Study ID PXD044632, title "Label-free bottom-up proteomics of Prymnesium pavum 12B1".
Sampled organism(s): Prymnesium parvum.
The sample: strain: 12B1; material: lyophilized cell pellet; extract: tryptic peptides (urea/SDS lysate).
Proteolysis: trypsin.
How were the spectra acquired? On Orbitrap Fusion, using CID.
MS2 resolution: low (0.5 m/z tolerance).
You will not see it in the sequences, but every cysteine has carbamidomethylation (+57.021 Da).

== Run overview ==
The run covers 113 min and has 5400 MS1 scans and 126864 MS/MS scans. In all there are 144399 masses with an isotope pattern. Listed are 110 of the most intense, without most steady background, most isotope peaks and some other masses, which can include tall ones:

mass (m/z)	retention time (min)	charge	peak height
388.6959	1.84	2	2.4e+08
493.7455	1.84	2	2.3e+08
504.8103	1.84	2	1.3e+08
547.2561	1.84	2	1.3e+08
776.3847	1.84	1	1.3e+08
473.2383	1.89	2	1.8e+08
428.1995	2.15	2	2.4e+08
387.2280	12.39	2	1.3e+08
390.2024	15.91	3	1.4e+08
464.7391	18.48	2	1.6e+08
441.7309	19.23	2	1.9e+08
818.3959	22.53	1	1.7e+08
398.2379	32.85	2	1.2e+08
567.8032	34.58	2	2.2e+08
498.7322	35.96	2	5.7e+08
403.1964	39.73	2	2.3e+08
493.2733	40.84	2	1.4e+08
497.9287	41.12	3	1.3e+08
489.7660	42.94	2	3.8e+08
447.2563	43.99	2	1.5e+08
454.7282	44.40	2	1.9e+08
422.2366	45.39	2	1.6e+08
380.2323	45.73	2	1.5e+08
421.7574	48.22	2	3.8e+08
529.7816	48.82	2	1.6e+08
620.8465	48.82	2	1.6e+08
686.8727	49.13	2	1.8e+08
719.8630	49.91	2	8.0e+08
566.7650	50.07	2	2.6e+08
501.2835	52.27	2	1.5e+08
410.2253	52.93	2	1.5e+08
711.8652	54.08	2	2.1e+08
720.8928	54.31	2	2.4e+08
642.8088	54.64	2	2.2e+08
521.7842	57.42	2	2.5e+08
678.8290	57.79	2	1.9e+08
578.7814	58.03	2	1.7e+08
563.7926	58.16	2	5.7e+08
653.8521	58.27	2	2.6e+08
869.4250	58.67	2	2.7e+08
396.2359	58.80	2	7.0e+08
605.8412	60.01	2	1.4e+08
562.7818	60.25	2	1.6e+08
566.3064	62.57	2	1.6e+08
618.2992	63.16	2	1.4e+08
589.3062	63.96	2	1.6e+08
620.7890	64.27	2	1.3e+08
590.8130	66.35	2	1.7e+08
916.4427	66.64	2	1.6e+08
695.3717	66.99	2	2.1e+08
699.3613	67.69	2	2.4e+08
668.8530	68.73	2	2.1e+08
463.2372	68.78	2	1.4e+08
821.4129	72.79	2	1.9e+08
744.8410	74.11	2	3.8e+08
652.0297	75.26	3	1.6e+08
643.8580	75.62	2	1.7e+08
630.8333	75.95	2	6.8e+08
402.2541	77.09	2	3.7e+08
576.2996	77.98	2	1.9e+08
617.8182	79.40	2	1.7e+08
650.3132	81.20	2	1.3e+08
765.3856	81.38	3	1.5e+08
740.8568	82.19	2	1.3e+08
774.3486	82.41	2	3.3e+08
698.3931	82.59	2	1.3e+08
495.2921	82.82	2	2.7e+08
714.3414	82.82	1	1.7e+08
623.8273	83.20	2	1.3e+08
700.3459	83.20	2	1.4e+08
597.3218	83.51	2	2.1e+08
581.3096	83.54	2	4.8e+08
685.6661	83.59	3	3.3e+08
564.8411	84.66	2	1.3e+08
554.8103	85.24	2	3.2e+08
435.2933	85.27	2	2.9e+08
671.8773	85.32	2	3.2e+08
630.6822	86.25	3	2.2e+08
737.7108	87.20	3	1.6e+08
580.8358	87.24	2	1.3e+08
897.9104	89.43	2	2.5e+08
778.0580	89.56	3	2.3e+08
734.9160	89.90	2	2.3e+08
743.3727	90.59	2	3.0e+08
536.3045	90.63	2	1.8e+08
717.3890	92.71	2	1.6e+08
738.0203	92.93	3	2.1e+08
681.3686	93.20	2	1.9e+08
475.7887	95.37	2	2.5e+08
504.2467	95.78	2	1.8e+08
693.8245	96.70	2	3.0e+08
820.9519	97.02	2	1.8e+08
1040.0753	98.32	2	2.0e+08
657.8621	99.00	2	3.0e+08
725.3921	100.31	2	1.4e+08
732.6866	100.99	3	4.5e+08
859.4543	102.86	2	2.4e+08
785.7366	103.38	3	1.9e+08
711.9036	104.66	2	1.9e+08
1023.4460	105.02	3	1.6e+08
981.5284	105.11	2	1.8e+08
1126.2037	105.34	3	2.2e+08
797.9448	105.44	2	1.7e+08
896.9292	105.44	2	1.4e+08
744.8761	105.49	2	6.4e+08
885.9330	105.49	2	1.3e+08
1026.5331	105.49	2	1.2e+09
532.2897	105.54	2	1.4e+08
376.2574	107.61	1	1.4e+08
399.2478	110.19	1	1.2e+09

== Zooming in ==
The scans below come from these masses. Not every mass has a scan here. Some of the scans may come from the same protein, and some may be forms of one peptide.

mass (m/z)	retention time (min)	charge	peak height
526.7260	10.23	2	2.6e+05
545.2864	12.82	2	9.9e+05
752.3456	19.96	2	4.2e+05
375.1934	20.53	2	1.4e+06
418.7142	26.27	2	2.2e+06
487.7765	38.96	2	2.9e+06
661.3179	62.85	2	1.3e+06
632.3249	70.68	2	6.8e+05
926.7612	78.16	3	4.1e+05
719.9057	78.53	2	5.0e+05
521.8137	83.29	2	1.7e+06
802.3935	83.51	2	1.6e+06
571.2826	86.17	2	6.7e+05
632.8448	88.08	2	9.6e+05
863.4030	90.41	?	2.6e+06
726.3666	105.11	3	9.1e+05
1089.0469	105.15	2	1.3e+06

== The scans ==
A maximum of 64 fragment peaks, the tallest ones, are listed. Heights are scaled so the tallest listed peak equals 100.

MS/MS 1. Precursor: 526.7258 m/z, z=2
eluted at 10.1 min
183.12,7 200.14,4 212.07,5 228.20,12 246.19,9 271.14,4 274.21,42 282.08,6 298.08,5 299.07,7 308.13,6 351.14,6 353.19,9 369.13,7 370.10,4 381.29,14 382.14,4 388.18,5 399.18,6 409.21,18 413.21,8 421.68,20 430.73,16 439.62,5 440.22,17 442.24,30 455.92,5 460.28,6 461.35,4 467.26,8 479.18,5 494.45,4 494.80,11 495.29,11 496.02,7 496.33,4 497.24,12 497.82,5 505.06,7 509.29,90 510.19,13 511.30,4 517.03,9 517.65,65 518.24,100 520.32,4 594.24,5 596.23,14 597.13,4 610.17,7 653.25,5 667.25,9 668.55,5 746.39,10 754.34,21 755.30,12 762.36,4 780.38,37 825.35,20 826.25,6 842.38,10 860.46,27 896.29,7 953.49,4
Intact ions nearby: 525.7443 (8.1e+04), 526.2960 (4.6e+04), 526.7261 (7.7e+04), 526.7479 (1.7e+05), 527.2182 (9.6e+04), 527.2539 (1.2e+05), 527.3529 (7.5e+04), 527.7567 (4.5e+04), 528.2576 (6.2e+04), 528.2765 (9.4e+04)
Peak annotations:
  200.14 a2+
  228.20 b2+
  298.08 b3-NH3+
  369.13 b4-NH3+
  413.21 y7++
  440.22 b5-NH3+
  467.26 y3+
  517.65 prec-H2O++
  596.23 y4+
  597.13 y4+ iso1
  667.25 y5+
  746.39 b7+
  825.35 y7+
  826.25 y7+ iso1
Best hit: QVSAAECCK
Match confidence: highly likely
Source protein: Uncharacterized protein (AB1Y20_019752, A0AB34JUX2)

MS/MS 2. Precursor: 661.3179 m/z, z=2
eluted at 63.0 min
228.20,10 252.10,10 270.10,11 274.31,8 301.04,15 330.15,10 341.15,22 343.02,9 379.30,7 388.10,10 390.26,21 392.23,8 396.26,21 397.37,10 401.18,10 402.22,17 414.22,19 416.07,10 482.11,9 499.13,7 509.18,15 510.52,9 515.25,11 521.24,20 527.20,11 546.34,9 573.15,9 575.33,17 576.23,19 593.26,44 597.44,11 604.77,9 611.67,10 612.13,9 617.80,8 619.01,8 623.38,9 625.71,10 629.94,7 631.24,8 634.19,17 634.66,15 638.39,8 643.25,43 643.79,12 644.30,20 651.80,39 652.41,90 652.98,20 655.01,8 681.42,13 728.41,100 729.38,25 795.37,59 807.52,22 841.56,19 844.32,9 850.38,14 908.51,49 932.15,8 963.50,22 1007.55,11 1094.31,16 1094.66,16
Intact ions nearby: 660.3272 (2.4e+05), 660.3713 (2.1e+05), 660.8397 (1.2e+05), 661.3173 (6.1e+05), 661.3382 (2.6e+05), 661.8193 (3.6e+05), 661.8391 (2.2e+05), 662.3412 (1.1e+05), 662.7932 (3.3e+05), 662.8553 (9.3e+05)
Peak annotations:
  228.20 b2+
  341.15 y5++
  390.26 y3+
  396.26 b4-H2O+
  414.22 b4+
  521.24 y4+
  527.20 b5+
  623.38 b6-H2O+
  652.41 prec-H2O++
  681.42 y5+
  795.37 y6+
  908.51 y7+
  1007.55 y8+
  1094.66 y9+
Best hit: INSVLNCMSQR
Match confidence: almost certain
Source protein: Mitochondrial import inner membrane translocase subunit TIM23 (AB1Y20_018627, A0AB34JSV0)

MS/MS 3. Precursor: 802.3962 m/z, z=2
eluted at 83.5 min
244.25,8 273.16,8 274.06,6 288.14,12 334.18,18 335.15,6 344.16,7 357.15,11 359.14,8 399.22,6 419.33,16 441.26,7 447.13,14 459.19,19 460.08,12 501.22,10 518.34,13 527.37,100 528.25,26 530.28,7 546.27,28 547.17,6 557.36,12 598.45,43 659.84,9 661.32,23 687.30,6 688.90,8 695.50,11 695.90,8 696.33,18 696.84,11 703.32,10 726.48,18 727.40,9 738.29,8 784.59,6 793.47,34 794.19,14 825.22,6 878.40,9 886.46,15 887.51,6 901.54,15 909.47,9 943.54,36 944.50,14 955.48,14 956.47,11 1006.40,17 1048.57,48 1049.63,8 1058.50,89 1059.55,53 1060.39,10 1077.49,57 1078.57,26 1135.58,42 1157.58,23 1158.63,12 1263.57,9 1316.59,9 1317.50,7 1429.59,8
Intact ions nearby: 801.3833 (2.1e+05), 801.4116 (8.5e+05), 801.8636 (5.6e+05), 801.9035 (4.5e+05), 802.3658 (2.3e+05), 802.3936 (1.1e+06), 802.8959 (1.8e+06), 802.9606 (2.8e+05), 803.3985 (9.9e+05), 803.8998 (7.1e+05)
Peak annotations:
  288.14 y2+
  334.18 b3+
  359.14 y3+
  419.33 a4+
  447.13 b4+
  518.34 a5+
  527.37 y5+
  546.27 b5+
  547.17 b5+ iso1
  598.45 y6+
  661.32 b6+
  726.48 y7+
  727.40 y7+ iso1
  793.47 prec-H2O++
  878.40 b8+
  886.46 y8+
  887.51 y8+ iso1
  943.54 y9+
  944.50 y9+ iso1
  1006.40 b9+
  1058.50 y10+
  1059.55 y10+ iso1
  1077.49 b10+
  1078.57 b10+ iso1
  1157.58 y11+
  1158.63 y11+ iso1
  1316.59 b13+
  1317.50 b13+ iso1
  1429.59 b14+
Best hit: FADLVDGCQAPAALR
Match confidence: almost certain
Source protein: Formin-like protein (AB1Y20_011690, A0AB34IK45)

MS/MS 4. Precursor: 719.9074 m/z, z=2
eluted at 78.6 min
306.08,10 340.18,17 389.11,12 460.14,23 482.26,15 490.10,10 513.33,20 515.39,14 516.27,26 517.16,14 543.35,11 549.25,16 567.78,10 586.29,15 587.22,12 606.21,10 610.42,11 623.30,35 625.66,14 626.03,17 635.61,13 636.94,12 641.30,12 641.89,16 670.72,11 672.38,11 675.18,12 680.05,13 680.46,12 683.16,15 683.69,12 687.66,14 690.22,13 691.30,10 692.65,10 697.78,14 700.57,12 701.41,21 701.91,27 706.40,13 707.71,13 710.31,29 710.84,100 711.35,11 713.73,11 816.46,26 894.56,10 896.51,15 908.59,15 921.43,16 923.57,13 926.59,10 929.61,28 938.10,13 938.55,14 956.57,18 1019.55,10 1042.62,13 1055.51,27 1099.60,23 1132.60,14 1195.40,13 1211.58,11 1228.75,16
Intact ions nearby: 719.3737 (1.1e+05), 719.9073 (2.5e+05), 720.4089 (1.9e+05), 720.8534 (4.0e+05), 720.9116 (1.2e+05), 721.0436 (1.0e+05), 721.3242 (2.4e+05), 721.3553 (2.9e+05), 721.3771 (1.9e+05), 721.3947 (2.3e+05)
Peak annotations:
  340.18 b3+
  482.26 a5+
  513.33 y5+
  623.30 b6+
  706.40 b7-H2O+
  710.84 prec-H2O++
  816.46 y8+
  908.59 b9-H2O+
  926.59 b9+
  929.61 y9+
  1042.62 y10+
  1099.60 y11+
  1228.75 y12+
Best hit: PIEGLLTTTPATPK
Match confidence: almost certain
Source protein: Protein kinase domain-containing protein (AB1Y20_010049, A0AB34K6U1)

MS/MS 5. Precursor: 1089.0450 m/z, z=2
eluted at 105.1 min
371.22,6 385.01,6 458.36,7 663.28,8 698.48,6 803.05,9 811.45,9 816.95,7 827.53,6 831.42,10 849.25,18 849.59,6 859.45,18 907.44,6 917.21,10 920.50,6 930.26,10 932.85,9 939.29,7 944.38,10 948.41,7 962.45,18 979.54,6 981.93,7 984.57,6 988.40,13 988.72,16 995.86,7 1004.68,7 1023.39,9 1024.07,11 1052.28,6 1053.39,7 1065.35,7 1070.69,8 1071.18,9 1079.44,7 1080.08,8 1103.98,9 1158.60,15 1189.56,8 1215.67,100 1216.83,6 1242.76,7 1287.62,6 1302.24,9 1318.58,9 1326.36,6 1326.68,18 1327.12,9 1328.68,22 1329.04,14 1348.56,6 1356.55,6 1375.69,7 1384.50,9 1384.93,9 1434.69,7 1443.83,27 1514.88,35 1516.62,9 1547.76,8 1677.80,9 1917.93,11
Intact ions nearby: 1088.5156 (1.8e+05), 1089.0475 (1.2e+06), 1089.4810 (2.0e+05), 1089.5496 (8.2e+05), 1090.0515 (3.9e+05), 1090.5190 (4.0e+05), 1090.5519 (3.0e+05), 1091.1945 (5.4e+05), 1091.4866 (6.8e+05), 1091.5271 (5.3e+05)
Peak annotations:
  663.28 b6+
  831.42 b8-H2O+
  849.25 b8+
  859.45 y7+
  944.38 b9-H2O+
  962.45 b9+
  988.72 y8+
  1053.39 y19++
  1080.08 prec-H2O++
  1158.60 y10+
  1189.56 b12+
  1215.67 y11+
  1216.83 y11+ iso1
  1318.58 b13+
  1328.68 y12+
  1443.83 y13+
  1514.88 y14+
  1547.76 b15+
  1677.80 y15+
  1917.93 b18+
Best hit: APTETYADIGGLETQIQEIK
Match confidence: almost certain
Source protein: AAA+ ATPase domain-containing protein (AB1Y20_010176, A0AB34K6P1)

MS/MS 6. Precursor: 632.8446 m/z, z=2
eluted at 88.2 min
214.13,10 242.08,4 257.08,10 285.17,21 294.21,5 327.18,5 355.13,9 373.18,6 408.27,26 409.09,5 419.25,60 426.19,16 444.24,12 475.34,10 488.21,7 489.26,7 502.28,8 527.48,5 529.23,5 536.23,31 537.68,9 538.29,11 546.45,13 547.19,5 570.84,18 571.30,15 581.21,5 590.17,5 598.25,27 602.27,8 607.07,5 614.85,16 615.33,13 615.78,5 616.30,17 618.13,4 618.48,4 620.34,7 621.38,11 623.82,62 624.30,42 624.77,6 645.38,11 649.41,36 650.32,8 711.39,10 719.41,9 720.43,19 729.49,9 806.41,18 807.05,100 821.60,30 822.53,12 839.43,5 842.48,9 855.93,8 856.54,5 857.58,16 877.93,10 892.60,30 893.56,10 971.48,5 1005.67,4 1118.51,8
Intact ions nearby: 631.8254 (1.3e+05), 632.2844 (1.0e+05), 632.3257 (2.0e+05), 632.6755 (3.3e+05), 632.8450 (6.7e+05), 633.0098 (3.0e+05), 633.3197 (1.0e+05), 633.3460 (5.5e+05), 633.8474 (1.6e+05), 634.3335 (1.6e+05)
Peak annotations:
  242.08 b3-H2O+
  294.21 y2+
  355.13 b4-H2O+
  373.18 b4+
  408.27 y3+
  409.09 y3+ iso1
  426.19 b5-H2O+
  444.24 b5+
  527.48 b6-H2O+
  536.23 y4+
  598.25 b7-H2O+
  616.30 b7+
  623.82 prec-H2O++
  649.41 y5+
  650.32 y5+ iso1
  711.39 b8-H2O+
  720.43 y6+
  729.49 b8+
  821.60 y7+
  822.53 y7+ iso1
  839.43 b9-H2O+
  857.58 b9+
  892.60 y8+
  893.56 y8+ iso1
  971.48 b10+
  1005.67 y9+
  1118.51 b11+
Best hit: ATSIATALQNFK
Match confidence: almost certain
Source protein: Formin-like protein (AB1Y20_011690, A0AB34IK45)

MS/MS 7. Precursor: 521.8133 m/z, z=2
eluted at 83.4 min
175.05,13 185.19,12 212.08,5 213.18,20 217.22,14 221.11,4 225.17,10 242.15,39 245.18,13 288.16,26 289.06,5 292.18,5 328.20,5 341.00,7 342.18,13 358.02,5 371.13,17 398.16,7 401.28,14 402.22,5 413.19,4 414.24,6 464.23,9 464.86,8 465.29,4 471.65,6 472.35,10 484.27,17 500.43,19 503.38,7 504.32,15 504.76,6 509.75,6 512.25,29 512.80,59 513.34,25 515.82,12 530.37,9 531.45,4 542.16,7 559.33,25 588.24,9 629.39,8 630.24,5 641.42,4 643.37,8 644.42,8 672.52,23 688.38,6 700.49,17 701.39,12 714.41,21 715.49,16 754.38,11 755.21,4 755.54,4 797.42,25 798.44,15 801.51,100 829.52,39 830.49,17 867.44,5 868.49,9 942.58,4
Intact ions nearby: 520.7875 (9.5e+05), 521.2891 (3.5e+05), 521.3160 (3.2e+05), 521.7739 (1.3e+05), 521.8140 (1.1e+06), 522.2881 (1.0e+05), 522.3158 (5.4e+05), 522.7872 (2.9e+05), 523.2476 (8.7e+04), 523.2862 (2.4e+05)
Peak annotations:
  175.05 y1+
  225.17 b2-NH3+
  242.15 b2+
  288.16 y2+
  371.13 b3+
  401.28 y3+
  402.22 y3+ iso1
  472.35 y4+
  484.27 b4+
  512.80 prec-H2O++
  559.33 y5+
  672.52 y6+
  801.51 y7+
  868.49 b8+
Best hit: LQELSAILR
Match confidence: almost certain
Source protein: Formin-like protein (AB1Y20_011690, A0AB34IK45)

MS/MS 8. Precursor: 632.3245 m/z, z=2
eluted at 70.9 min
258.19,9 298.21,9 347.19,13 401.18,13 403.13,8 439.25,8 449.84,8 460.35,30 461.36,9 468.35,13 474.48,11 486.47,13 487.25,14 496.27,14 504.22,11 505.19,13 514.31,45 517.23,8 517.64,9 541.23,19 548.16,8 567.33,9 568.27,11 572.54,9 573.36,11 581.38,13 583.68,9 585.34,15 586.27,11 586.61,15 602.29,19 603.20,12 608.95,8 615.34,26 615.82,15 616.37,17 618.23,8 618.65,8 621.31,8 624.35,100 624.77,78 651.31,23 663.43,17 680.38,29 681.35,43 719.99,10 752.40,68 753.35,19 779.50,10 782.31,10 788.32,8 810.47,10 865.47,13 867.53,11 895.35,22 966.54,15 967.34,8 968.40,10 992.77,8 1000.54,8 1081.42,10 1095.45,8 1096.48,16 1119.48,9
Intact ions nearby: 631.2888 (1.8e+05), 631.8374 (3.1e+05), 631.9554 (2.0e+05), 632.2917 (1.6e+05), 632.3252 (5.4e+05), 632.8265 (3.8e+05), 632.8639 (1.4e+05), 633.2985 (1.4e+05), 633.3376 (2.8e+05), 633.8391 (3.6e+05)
Peak annotations: no assignments
Best hit: not identified

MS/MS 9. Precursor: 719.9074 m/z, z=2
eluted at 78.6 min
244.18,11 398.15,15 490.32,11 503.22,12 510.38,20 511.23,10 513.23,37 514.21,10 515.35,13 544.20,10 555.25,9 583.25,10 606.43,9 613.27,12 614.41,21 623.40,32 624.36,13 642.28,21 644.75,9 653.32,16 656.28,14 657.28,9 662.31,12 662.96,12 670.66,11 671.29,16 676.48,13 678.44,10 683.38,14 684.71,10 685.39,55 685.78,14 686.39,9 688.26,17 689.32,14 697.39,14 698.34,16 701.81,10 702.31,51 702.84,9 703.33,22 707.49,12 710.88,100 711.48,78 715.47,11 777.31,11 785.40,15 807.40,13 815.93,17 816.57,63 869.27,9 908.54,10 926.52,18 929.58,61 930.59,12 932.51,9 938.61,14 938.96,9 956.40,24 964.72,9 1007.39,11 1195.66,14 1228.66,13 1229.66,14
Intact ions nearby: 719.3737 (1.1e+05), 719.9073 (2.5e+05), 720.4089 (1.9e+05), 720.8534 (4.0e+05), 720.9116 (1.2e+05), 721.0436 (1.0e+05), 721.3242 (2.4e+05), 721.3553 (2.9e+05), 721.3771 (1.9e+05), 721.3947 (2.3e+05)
The same precursor as scan 4 and at about the same time. Shared peaks include that scan's b6+, b9+, y5+, y8+, y9+ and y12+.
Peak annotations:
  244.18 y2+
  510.38 b5+
  513.23 y5+
  514.21 y5+ iso1
  614.41 y6+
  623.40 b6+
  624.36 b6+ iso1
  697.39 y7-H2O+
  710.88 prec-H2O++
  715.47 y7+
  807.40 b8-H2O+
  816.57 y8+
  908.54 b9-H2O+
  926.52 b9+
  929.58 y9+
  930.59 y9+ iso1
  1195.66 b12+
  1228.66 y12+
Best hit: PIEGLLTTTPATPK
Match confidence: almost certain
Source protein: Protein kinase domain-containing protein (AB1Y20_010049, A0AB34K6U1)

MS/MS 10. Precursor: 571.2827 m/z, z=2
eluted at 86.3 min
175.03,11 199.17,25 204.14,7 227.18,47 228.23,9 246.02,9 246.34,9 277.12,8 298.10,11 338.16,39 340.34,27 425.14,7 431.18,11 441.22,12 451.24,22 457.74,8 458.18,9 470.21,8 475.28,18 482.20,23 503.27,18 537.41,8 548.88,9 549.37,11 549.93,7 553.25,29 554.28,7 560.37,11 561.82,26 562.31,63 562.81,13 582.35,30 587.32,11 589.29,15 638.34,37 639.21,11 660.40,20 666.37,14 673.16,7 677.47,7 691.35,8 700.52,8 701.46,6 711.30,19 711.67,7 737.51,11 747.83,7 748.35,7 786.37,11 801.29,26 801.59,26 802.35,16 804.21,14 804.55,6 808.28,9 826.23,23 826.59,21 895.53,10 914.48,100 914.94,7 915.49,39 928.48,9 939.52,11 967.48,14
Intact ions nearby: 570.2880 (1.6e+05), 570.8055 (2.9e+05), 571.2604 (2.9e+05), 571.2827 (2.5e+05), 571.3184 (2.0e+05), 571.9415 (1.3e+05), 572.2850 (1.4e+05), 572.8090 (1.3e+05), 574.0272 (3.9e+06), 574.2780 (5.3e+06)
Peak annotations:
  175.03 y1+
  277.12 y5++
  425.14 y3+
  458.18 b5-H2O+
  482.20 y4+
  553.25 y5+
  554.28 y5+ iso1
  562.31 prec-H2O++
  589.29 b6+
  660.40 b7+
  666.37 y6+
  737.51 y7+
  967.48 b10+
Best hit: DFAAAIAGYSR
Match confidence: almost certain
Source protein: Uncharacterized protein (AB1Y20_022163, A0AB34JH58)

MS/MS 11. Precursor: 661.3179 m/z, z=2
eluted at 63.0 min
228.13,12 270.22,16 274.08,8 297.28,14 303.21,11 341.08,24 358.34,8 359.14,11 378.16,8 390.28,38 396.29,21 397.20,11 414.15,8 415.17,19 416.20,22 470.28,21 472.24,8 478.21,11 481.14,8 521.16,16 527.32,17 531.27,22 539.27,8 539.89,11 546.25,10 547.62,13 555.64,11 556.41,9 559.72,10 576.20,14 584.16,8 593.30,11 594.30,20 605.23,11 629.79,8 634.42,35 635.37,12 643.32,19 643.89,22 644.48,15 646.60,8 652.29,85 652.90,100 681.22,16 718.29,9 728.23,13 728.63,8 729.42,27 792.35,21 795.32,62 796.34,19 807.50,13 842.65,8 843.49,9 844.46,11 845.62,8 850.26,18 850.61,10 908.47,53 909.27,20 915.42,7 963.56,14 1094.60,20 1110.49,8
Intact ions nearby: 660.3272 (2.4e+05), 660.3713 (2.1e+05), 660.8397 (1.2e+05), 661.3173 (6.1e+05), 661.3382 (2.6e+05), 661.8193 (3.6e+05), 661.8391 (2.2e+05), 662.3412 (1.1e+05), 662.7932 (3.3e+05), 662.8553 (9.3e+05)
Same precursor as scan 2 and at about the same time. Recurring here: scan 2's b4+, b5+, y3+, y4+, y5+, y6+, y7+ and y9+.
Peak annotations:
  228.13 b2+
  297.28 b3-H2O+
  303.21 y2+
  390.28 y3+
  396.29 b4-H2O+
  414.15 b4+
  521.16 y4+
  527.32 b5+
  652.29 prec-H2O++
  681.22 y5+
  795.32 y6+
  796.34 y6+ iso1
  908.47 y7+
  915.42 b8-NH3+
  1094.60 y9+
Best hit: INSVLNCMSQR
Match confidence: almost certain
Source protein: Mitochondrial import inner membrane translocase subunit TIM23 (AB1Y20_018627, A0AB34JSV0)

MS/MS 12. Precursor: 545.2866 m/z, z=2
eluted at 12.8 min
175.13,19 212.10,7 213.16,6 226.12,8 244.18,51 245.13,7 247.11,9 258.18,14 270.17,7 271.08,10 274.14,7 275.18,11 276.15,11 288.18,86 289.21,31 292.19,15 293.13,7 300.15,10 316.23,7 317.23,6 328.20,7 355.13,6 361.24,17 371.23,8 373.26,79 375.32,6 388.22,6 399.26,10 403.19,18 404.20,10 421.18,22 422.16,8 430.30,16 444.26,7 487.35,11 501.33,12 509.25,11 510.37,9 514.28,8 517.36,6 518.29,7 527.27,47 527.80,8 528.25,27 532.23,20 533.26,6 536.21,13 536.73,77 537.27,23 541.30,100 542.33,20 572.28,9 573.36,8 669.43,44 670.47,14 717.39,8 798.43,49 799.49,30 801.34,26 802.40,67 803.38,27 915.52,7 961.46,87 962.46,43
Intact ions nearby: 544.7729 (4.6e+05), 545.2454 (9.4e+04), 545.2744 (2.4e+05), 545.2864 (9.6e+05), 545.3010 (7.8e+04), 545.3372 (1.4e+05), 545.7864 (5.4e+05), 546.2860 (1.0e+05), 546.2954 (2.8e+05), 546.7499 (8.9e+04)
Peak annotations:
  175.13 y1+
  258.18 y2-H2O+
  271.08 y5++
  274.14 b2-H2O+
  275.18 b2-NH3+
  276.15 y2+
  292.19 b2+
  355.13 y3-H2O+
  373.26 y3+
  403.19 b3-H2O+
  421.18 b3+
  422.16 b3+ iso1
  444.26 y4+
  532.23 b4-NH3+
  533.26 b4-NH3+ iso1
  536.73 prec-H2O++
  541.30 y5+
  542.33 y5+ iso1
  669.43 y6+
  670.47 y6+ iso1
  717.39 b6+
  798.43 y7+
  799.49 y7+ iso1
  915.52 b8+
  961.46 y8+
  962.46 y8+ iso1
Best hit: KYEQPAPTR
Match confidence: almost certain
Source protein: AAA+ ATPase domain-containing protein (AB1Y20_010176, A0AB34K6P1)

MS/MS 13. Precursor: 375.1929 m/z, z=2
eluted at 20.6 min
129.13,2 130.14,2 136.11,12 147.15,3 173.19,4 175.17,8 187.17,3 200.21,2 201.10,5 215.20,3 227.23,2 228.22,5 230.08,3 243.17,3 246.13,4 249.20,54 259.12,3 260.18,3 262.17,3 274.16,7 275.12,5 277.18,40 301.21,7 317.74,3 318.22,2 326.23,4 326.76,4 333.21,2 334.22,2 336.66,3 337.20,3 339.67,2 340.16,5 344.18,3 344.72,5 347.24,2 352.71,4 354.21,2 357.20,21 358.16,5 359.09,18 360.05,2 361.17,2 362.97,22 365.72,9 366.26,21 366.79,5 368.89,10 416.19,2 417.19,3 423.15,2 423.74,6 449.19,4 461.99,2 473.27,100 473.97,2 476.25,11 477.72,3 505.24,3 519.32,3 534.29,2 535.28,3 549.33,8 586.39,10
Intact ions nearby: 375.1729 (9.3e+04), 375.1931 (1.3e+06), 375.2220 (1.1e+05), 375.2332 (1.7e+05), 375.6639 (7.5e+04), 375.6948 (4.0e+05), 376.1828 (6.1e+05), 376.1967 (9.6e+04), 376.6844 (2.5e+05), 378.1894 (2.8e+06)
Peak annotations:
  147.15 y1+
  249.20 a2+
  259.12 b2-H2O+
  277.18 b2+
  301.21 y3+
  366.26 prec-H2O++
  416.19 y4+
  449.19 b4+
  473.27 y5+
  586.39 y6+
Best hit: YLGDGPK
Match confidence: more likely than not
Source protein: AAA+ ATPase domain-containing protein (AB1Y20_010176, A0AB34K6P1), if the peptide is right

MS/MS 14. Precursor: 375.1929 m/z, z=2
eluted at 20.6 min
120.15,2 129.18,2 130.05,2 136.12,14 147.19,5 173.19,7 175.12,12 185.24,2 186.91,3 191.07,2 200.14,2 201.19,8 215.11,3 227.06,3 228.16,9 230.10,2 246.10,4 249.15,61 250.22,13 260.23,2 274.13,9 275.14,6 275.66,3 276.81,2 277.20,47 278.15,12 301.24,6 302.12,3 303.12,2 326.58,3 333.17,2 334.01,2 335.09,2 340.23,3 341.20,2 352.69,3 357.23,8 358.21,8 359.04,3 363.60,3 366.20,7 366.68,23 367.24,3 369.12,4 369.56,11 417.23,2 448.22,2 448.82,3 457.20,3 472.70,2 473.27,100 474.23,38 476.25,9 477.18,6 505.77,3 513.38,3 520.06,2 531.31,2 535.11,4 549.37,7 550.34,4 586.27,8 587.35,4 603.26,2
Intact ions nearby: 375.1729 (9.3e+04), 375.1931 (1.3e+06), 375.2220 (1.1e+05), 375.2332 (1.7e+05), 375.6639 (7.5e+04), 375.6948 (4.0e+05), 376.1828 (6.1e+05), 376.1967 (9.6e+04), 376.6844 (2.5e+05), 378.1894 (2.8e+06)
Peak annotations:
  129.18 y1-H2O+
  147.19 y1+
  228.16 y5-H2O++
  249.15 a2+
  277.20 b2+
  301.24 y3+
  473.27 y5+
  474.23 y5+ iso1
  603.26 b6+
Best hit: YLGDGPK
Match confidence: more likely than not
Source protein: AAA+ ATPase domain-containing protein (AB1Y20_010176, A0AB34K6P1), if the peptide is right

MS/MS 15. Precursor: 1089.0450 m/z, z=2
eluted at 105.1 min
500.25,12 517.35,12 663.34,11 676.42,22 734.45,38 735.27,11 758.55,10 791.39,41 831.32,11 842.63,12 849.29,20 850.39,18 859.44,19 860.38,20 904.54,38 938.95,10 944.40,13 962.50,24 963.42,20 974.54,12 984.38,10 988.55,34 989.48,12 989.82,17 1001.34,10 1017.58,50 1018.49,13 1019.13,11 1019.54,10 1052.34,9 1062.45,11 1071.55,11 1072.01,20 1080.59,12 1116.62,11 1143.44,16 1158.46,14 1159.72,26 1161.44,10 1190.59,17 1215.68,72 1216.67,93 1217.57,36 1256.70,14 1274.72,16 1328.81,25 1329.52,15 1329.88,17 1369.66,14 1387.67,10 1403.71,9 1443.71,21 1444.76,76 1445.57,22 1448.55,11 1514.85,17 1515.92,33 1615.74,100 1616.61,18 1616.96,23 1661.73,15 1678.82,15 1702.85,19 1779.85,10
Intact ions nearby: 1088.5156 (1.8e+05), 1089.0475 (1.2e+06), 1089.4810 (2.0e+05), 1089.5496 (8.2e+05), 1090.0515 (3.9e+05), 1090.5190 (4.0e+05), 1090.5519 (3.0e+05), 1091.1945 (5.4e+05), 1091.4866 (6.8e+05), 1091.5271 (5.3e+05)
Same precursor as scan 5 and at about the same time. Recurring here: scan 5's b9+, y7+, y8+, y10+, y11+, y12+, y13+ and y14+.
Peak annotations:
  500.25 b5+
  517.35 y4+
  663.34 b6+
  734.45 b7+
  735.27 b7+ iso1
  758.55 y6+
  831.32 b8-H2O+
  849.29 b8+
  859.44 y7+
  944.40 b9-H2O+
  962.50 b9+
  988.55 y8+
  989.48 y8+ iso1
  1001.34 b10-H2O+
  1158.46 y10+
  1215.68 y11+
  1328.81 y12+
  1443.71 y13+
  1514.85 y14+
Best hit: APTETYADIGGLETQIQEIK
Match confidence: almost certain
Source protein: AAA+ ATPase domain-containing protein (AB1Y20_010176, A0AB34K6P1)

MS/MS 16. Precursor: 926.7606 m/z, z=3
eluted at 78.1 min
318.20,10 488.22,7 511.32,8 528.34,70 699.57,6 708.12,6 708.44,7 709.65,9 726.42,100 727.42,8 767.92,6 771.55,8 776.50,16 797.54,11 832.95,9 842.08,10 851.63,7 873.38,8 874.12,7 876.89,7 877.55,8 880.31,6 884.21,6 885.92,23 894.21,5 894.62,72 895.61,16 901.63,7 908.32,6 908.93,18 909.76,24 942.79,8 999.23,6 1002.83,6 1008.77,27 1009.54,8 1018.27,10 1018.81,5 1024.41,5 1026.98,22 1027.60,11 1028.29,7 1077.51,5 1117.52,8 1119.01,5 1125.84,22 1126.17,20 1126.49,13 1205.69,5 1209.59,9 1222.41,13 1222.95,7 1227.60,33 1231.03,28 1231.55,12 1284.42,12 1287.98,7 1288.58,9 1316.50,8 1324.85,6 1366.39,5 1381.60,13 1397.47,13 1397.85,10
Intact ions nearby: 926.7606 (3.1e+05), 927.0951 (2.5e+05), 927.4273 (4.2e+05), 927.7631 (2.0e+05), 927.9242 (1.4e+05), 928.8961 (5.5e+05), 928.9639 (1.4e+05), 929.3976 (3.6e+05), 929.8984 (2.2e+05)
Peak annotations:
  318.20 y3+
  511.32 y5-NH3+
  528.34 y5+
  699.57 b13++
  708.44 y7-H2O+
  726.42 y7+
  727.42 y7+ iso1
  776.50 y16++ or b15-H2O++
  797.54 y8+
  832.95 y17++
  876.89 b17-H2O++
  884.21 b8+
  885.92 b17++
  894.62 y9+
  895.61 y9+ iso1
  942.79 b18++
  999.23 b9+
  1008.77 y10+
  1026.98 b20++
  1077.51 y11-H2O+
  1125.84 b22++
  1209.59 y12+
  1227.60 b11+
  1231.03 b24++
  1284.42 b12+
  1288.58 y25++ or b25++
  1324.85 y13+
  1381.60 y14+
  1397.47 b13+
Best hit: AMVVHCDADDLGLGDNSNPAPTPINGK
Match confidence: almost certain
Source protein: Superoxide dismutase copper/zinc binding domain-containing protein (AB1Y20_011535, A0AB34IIH6)

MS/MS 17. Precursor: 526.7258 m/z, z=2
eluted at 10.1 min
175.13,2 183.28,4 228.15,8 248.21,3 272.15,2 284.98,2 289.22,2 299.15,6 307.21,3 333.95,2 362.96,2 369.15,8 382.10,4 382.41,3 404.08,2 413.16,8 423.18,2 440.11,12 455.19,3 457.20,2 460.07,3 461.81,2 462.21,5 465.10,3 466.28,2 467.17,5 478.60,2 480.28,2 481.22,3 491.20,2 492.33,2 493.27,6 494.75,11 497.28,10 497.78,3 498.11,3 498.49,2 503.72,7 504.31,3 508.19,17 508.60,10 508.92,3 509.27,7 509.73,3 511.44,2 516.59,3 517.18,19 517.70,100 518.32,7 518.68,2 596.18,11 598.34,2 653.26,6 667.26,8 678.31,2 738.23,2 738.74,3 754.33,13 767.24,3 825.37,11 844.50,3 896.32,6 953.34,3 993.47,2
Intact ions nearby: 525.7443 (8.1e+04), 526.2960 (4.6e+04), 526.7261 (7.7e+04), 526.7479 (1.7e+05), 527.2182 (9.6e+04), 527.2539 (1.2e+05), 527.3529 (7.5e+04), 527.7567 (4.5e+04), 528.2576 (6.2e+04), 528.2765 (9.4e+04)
Same precursor as scan 1 and at about the same time. Recurring here: that scan's b2+, y3+, y4+, y5+ and y7+.
Peak annotations:
  228.15 b2+
  289.22 y2-H2O+
  307.21 y2+
  369.15 b4-NH3+
  440.11 b5-NH3+
  457.20 b5+
  467.17 y3+
  517.70 prec-H2O++
  596.18 y4+
  667.26 y5+
  738.23 y6+
  825.37 y7+
Best hit: QVSAAECCK
Match confidence: almost certain
Source protein: Uncharacterized protein (AB1Y20_019752, A0AB34JUX2)

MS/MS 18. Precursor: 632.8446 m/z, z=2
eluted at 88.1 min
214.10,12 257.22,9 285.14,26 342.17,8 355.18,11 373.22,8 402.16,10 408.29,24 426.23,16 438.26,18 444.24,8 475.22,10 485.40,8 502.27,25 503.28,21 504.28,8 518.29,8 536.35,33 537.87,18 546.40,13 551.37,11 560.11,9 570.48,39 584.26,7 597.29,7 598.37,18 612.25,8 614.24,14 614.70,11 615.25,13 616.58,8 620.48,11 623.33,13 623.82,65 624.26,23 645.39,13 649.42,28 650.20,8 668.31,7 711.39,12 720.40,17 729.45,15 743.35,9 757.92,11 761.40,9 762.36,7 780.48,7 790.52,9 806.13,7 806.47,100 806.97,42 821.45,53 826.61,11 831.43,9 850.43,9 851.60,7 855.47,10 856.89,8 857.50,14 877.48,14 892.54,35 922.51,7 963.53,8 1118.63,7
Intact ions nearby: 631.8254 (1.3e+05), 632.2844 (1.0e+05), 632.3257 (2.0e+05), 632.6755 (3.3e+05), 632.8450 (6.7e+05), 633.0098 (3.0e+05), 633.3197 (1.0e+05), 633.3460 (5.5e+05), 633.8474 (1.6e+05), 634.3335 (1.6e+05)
The same precursor as scan 6 and at about the same time. Recurring here: that scan's b9+, b11+, y3+, y4+, y5+, y6+, y7+ and y8+.
Peak annotations:
  355.18 b4-H2O+
  373.22 b4+
  408.29 y3+
  426.23 b5-H2O+
  444.24 b5+
  518.29 y4-H2O+
  536.35 y4+
  597.29 y11++
  598.37 b7-H2O+
  623.82 prec-H2O++
  649.42 y5+
  711.39 b8-H2O+
  720.40 y6+
  729.45 b8+
  821.45 y7+
  857.50 b9+
  892.54 y8+
  1118.63 b11+
Best hit: ATSIATALQNFK
Match confidence: almost certain
Source protein: Formin-like protein (AB1Y20_011690, A0AB34IK45)

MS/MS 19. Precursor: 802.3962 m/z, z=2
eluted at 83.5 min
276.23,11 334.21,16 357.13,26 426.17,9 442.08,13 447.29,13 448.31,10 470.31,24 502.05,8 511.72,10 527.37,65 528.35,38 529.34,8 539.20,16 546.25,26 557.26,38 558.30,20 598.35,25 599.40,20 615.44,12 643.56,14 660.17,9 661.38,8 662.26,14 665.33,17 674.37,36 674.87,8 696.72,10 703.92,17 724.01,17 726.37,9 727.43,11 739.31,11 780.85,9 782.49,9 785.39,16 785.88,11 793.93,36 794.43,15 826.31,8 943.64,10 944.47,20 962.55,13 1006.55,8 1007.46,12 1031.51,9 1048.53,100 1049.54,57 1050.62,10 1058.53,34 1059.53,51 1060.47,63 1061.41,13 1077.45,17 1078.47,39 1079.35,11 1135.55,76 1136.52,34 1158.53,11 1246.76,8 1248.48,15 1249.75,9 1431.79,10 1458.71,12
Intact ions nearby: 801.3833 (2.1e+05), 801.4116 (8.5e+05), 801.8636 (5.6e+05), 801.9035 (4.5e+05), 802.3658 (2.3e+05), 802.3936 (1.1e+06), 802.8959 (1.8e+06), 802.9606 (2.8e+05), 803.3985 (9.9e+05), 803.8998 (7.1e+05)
The same precursor as scan 3 and at about the same time. The peaks in common include that scan's b4+, b5+, b9+, b10+, y5+, y6+, y7+ and y10+.
Peak annotations:
  334.21 b3+
  447.29 b4+
  527.37 y5+
  546.25 b5+
  598.35 y6+
  726.37 y7+
  1006.55 b9+
  1058.53 y10+
  1059.53 b10-H2O+
  1060.47 b10-NH3+
  1061.41 b10-NH3+ iso1
  1077.45 b10+
Best hit: FADLVDGCQAPAALR
Match confidence: almost certain
Source protein: Formin-like protein (AB1Y20_011690, A0AB34IK45)

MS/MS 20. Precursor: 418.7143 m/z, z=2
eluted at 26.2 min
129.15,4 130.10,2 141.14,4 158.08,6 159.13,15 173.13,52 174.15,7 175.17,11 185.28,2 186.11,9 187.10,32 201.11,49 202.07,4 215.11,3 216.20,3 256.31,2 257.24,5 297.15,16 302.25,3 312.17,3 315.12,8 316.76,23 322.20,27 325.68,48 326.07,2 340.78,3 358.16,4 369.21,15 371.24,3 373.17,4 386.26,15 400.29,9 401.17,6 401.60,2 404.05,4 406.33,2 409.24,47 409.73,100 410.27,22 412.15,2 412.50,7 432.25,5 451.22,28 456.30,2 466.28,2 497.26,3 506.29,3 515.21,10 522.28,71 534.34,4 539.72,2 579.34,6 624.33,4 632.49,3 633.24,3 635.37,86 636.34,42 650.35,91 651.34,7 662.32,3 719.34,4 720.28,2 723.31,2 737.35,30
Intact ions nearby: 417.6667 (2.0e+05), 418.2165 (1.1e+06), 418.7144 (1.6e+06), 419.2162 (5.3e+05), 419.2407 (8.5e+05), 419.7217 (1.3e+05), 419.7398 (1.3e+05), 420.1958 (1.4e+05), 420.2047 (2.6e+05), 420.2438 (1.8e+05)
Peak annotations:
  158.08 y1-NH3+
  159.13 a2+
  175.17 y1+
  187.10 b2+
  297.15 b3-H2O+
  315.12 b3+
  316.76 y5-H2O++
  322.20 y2+
  325.68 y5++
  358.16 a4+
  369.21 b4-NH3+ or y6++
  386.26 b4+
  409.73 prec-H2O++
  451.22 y3+
  497.26 b5-H2O+
  515.21 b5+
  522.28 y4+
  650.35 y5+
  651.34 y5+ iso1
  662.32 b6+
  719.34 y6-H2O+
  737.35 y6+
Best hit: VSQAEFR
Match confidence: almost certain
Source protein: AAA+ ATPase domain-containing protein (AB1Y20_010176, A0AB34K6P1)

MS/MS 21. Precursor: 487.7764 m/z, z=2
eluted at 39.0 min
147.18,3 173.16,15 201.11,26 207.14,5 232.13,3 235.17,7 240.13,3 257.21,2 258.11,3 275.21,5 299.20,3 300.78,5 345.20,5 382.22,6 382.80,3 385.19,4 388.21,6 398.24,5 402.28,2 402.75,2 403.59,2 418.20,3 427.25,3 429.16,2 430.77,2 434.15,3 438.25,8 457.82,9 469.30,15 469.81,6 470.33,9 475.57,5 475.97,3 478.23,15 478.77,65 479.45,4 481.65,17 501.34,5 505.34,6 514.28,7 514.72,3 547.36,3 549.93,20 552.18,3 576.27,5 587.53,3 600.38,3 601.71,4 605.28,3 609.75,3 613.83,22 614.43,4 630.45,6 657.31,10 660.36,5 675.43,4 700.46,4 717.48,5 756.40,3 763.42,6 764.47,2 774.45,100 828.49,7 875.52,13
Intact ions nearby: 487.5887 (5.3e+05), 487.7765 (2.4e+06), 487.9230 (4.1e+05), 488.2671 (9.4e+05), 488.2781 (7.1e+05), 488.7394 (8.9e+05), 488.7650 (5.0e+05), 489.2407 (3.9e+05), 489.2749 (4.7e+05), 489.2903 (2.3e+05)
Peak annotations:
  147.18 y1+
  173.16 a2+
  201.11 b2+
  240.13 b3-H2O+
  257.21 y2-H2O+
  275.21 y2+
  345.20 b4+
  388.21 y3+
  438.25 y8++
  478.77 prec-H2O++
  501.34 y4+
  630.45 y5+
  717.48 y6+
  756.40 y7-H2O+
  774.45 y7+
  828.49 b8+
  875.52 y8+
Best hit: VTGSELIQK
Match confidence: almost certain
Source protein: AAA+ ATPase domain-containing protein (AB1Y20_010176, A0AB34K6P1)

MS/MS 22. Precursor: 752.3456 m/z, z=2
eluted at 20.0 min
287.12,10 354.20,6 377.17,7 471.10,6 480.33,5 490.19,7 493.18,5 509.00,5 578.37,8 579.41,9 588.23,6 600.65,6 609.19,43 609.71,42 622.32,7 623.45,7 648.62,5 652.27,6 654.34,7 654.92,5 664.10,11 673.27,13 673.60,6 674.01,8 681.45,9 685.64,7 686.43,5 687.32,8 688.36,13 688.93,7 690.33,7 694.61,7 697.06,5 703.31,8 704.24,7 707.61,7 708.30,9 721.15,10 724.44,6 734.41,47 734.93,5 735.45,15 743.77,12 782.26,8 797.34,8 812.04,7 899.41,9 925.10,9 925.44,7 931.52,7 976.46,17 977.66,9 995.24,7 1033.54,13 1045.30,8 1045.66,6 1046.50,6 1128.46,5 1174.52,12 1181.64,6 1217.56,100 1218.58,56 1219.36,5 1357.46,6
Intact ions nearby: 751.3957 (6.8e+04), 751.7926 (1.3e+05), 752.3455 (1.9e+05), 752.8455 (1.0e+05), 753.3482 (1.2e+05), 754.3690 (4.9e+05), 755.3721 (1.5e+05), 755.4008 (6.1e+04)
Peak annotations:
  287.12 b3+
  471.10 b5+
  579.41 y5+
  609.19 y13++
  673.27 y14++
  690.33 y7-NH3+
  708.30 b8-H2O+
  797.34 b9+
  925.44 b11+
  976.46 y10+
  977.66 y10+ iso1
  1033.54 y11+
  1217.56 y13+
  1218.58 y13+ iso1
  1357.46 b15+
Best hit: SAQPSGPTAGASESEK
Match confidence: highly likely
Source protein: C-CAP/cofactor C-like domain-containing protein (AB1Y20_022998, A0AB34JCI6)

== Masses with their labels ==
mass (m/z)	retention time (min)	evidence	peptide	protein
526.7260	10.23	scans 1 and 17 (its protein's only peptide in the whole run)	QVSAAECCK	Uncharacterized protein (A0AB34JUX2) (rests on one peptide)
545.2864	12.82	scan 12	KYEQPAPTR	AAA+ ATPase domain-containing protein (A0AB34K6P1)
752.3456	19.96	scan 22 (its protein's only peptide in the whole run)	SAQPSGPTAGASESEK	C-CAP/cofactor C-like domain-containing protein (A0AB34JCI6) (rests on one peptide)
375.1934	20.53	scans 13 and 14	YLGDGPK (uncertain)	AAA+ ATPase domain-containing protein (A0AB34K6P1), if the peptide is right
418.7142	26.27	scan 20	VSQAEFR	AAA+ ATPase domain-containing protein (A0AB34K6P1)
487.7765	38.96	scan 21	VTGSELIQK	AAA+ ATPase domain-containing protein (A0AB34K6P1)
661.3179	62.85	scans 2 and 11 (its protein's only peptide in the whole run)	INSVLNCMSQR	Mitochondrial import inner membrane translocase subunit TIM23 (A0AB34JSV0) (rests on one peptide)
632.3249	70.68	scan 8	unassigned	-
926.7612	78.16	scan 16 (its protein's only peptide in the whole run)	AMVVHCDADDLGLGDNSNPAPTPINGK	Superoxide dismutase copper/zinc binding domain-containing protein (A0AB34IIH6) (rests on one peptide)
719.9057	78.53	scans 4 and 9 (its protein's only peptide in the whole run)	PIEGLLTTTPATPK	Protein kinase domain-containing protein (A0AB34K6U1) (rests on one peptide)
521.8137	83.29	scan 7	LQELSAILR	Formin-like protein (A0AB34IK45)
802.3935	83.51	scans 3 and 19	FADLVDGCQAPAALR	Formin-like protein (A0AB34IK45)
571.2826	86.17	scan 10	DFAAAIAGYSR	Uncharacterized protein (A0AB34JH58)
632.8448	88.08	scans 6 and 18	ATSIATALQNFK	Formin-like protein (A0AB34IK45)
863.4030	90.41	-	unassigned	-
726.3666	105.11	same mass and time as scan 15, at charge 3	APTETYADIGGLETQIQEIK	AAA+ ATPase domain-containing protein (A0AB34K6P1)
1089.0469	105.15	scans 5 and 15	APTETYADIGGLETQIQEIK	AAA+ ATPase domain-containing protein (A0AB34K6P1)

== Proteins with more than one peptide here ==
- Scans 3, 6, 7, 18 and 19: 3 peptides of Formin-like protein (AB1Y20_011690, A0AB34IK45). These scans cover residues 244-252, 408-422 and 844-855 of its 1226 residues.
- Scans 5, 12, 15, 20 and 21: 4 peptides of AAA+ ATPase domain-containing protein (AB1Y20_010176, A0AB34K6P1). These scans cover residues 25-33, 180-199, 251-259 and 415-421 of its 441 residues. Scans 13 and 14 may belong here too.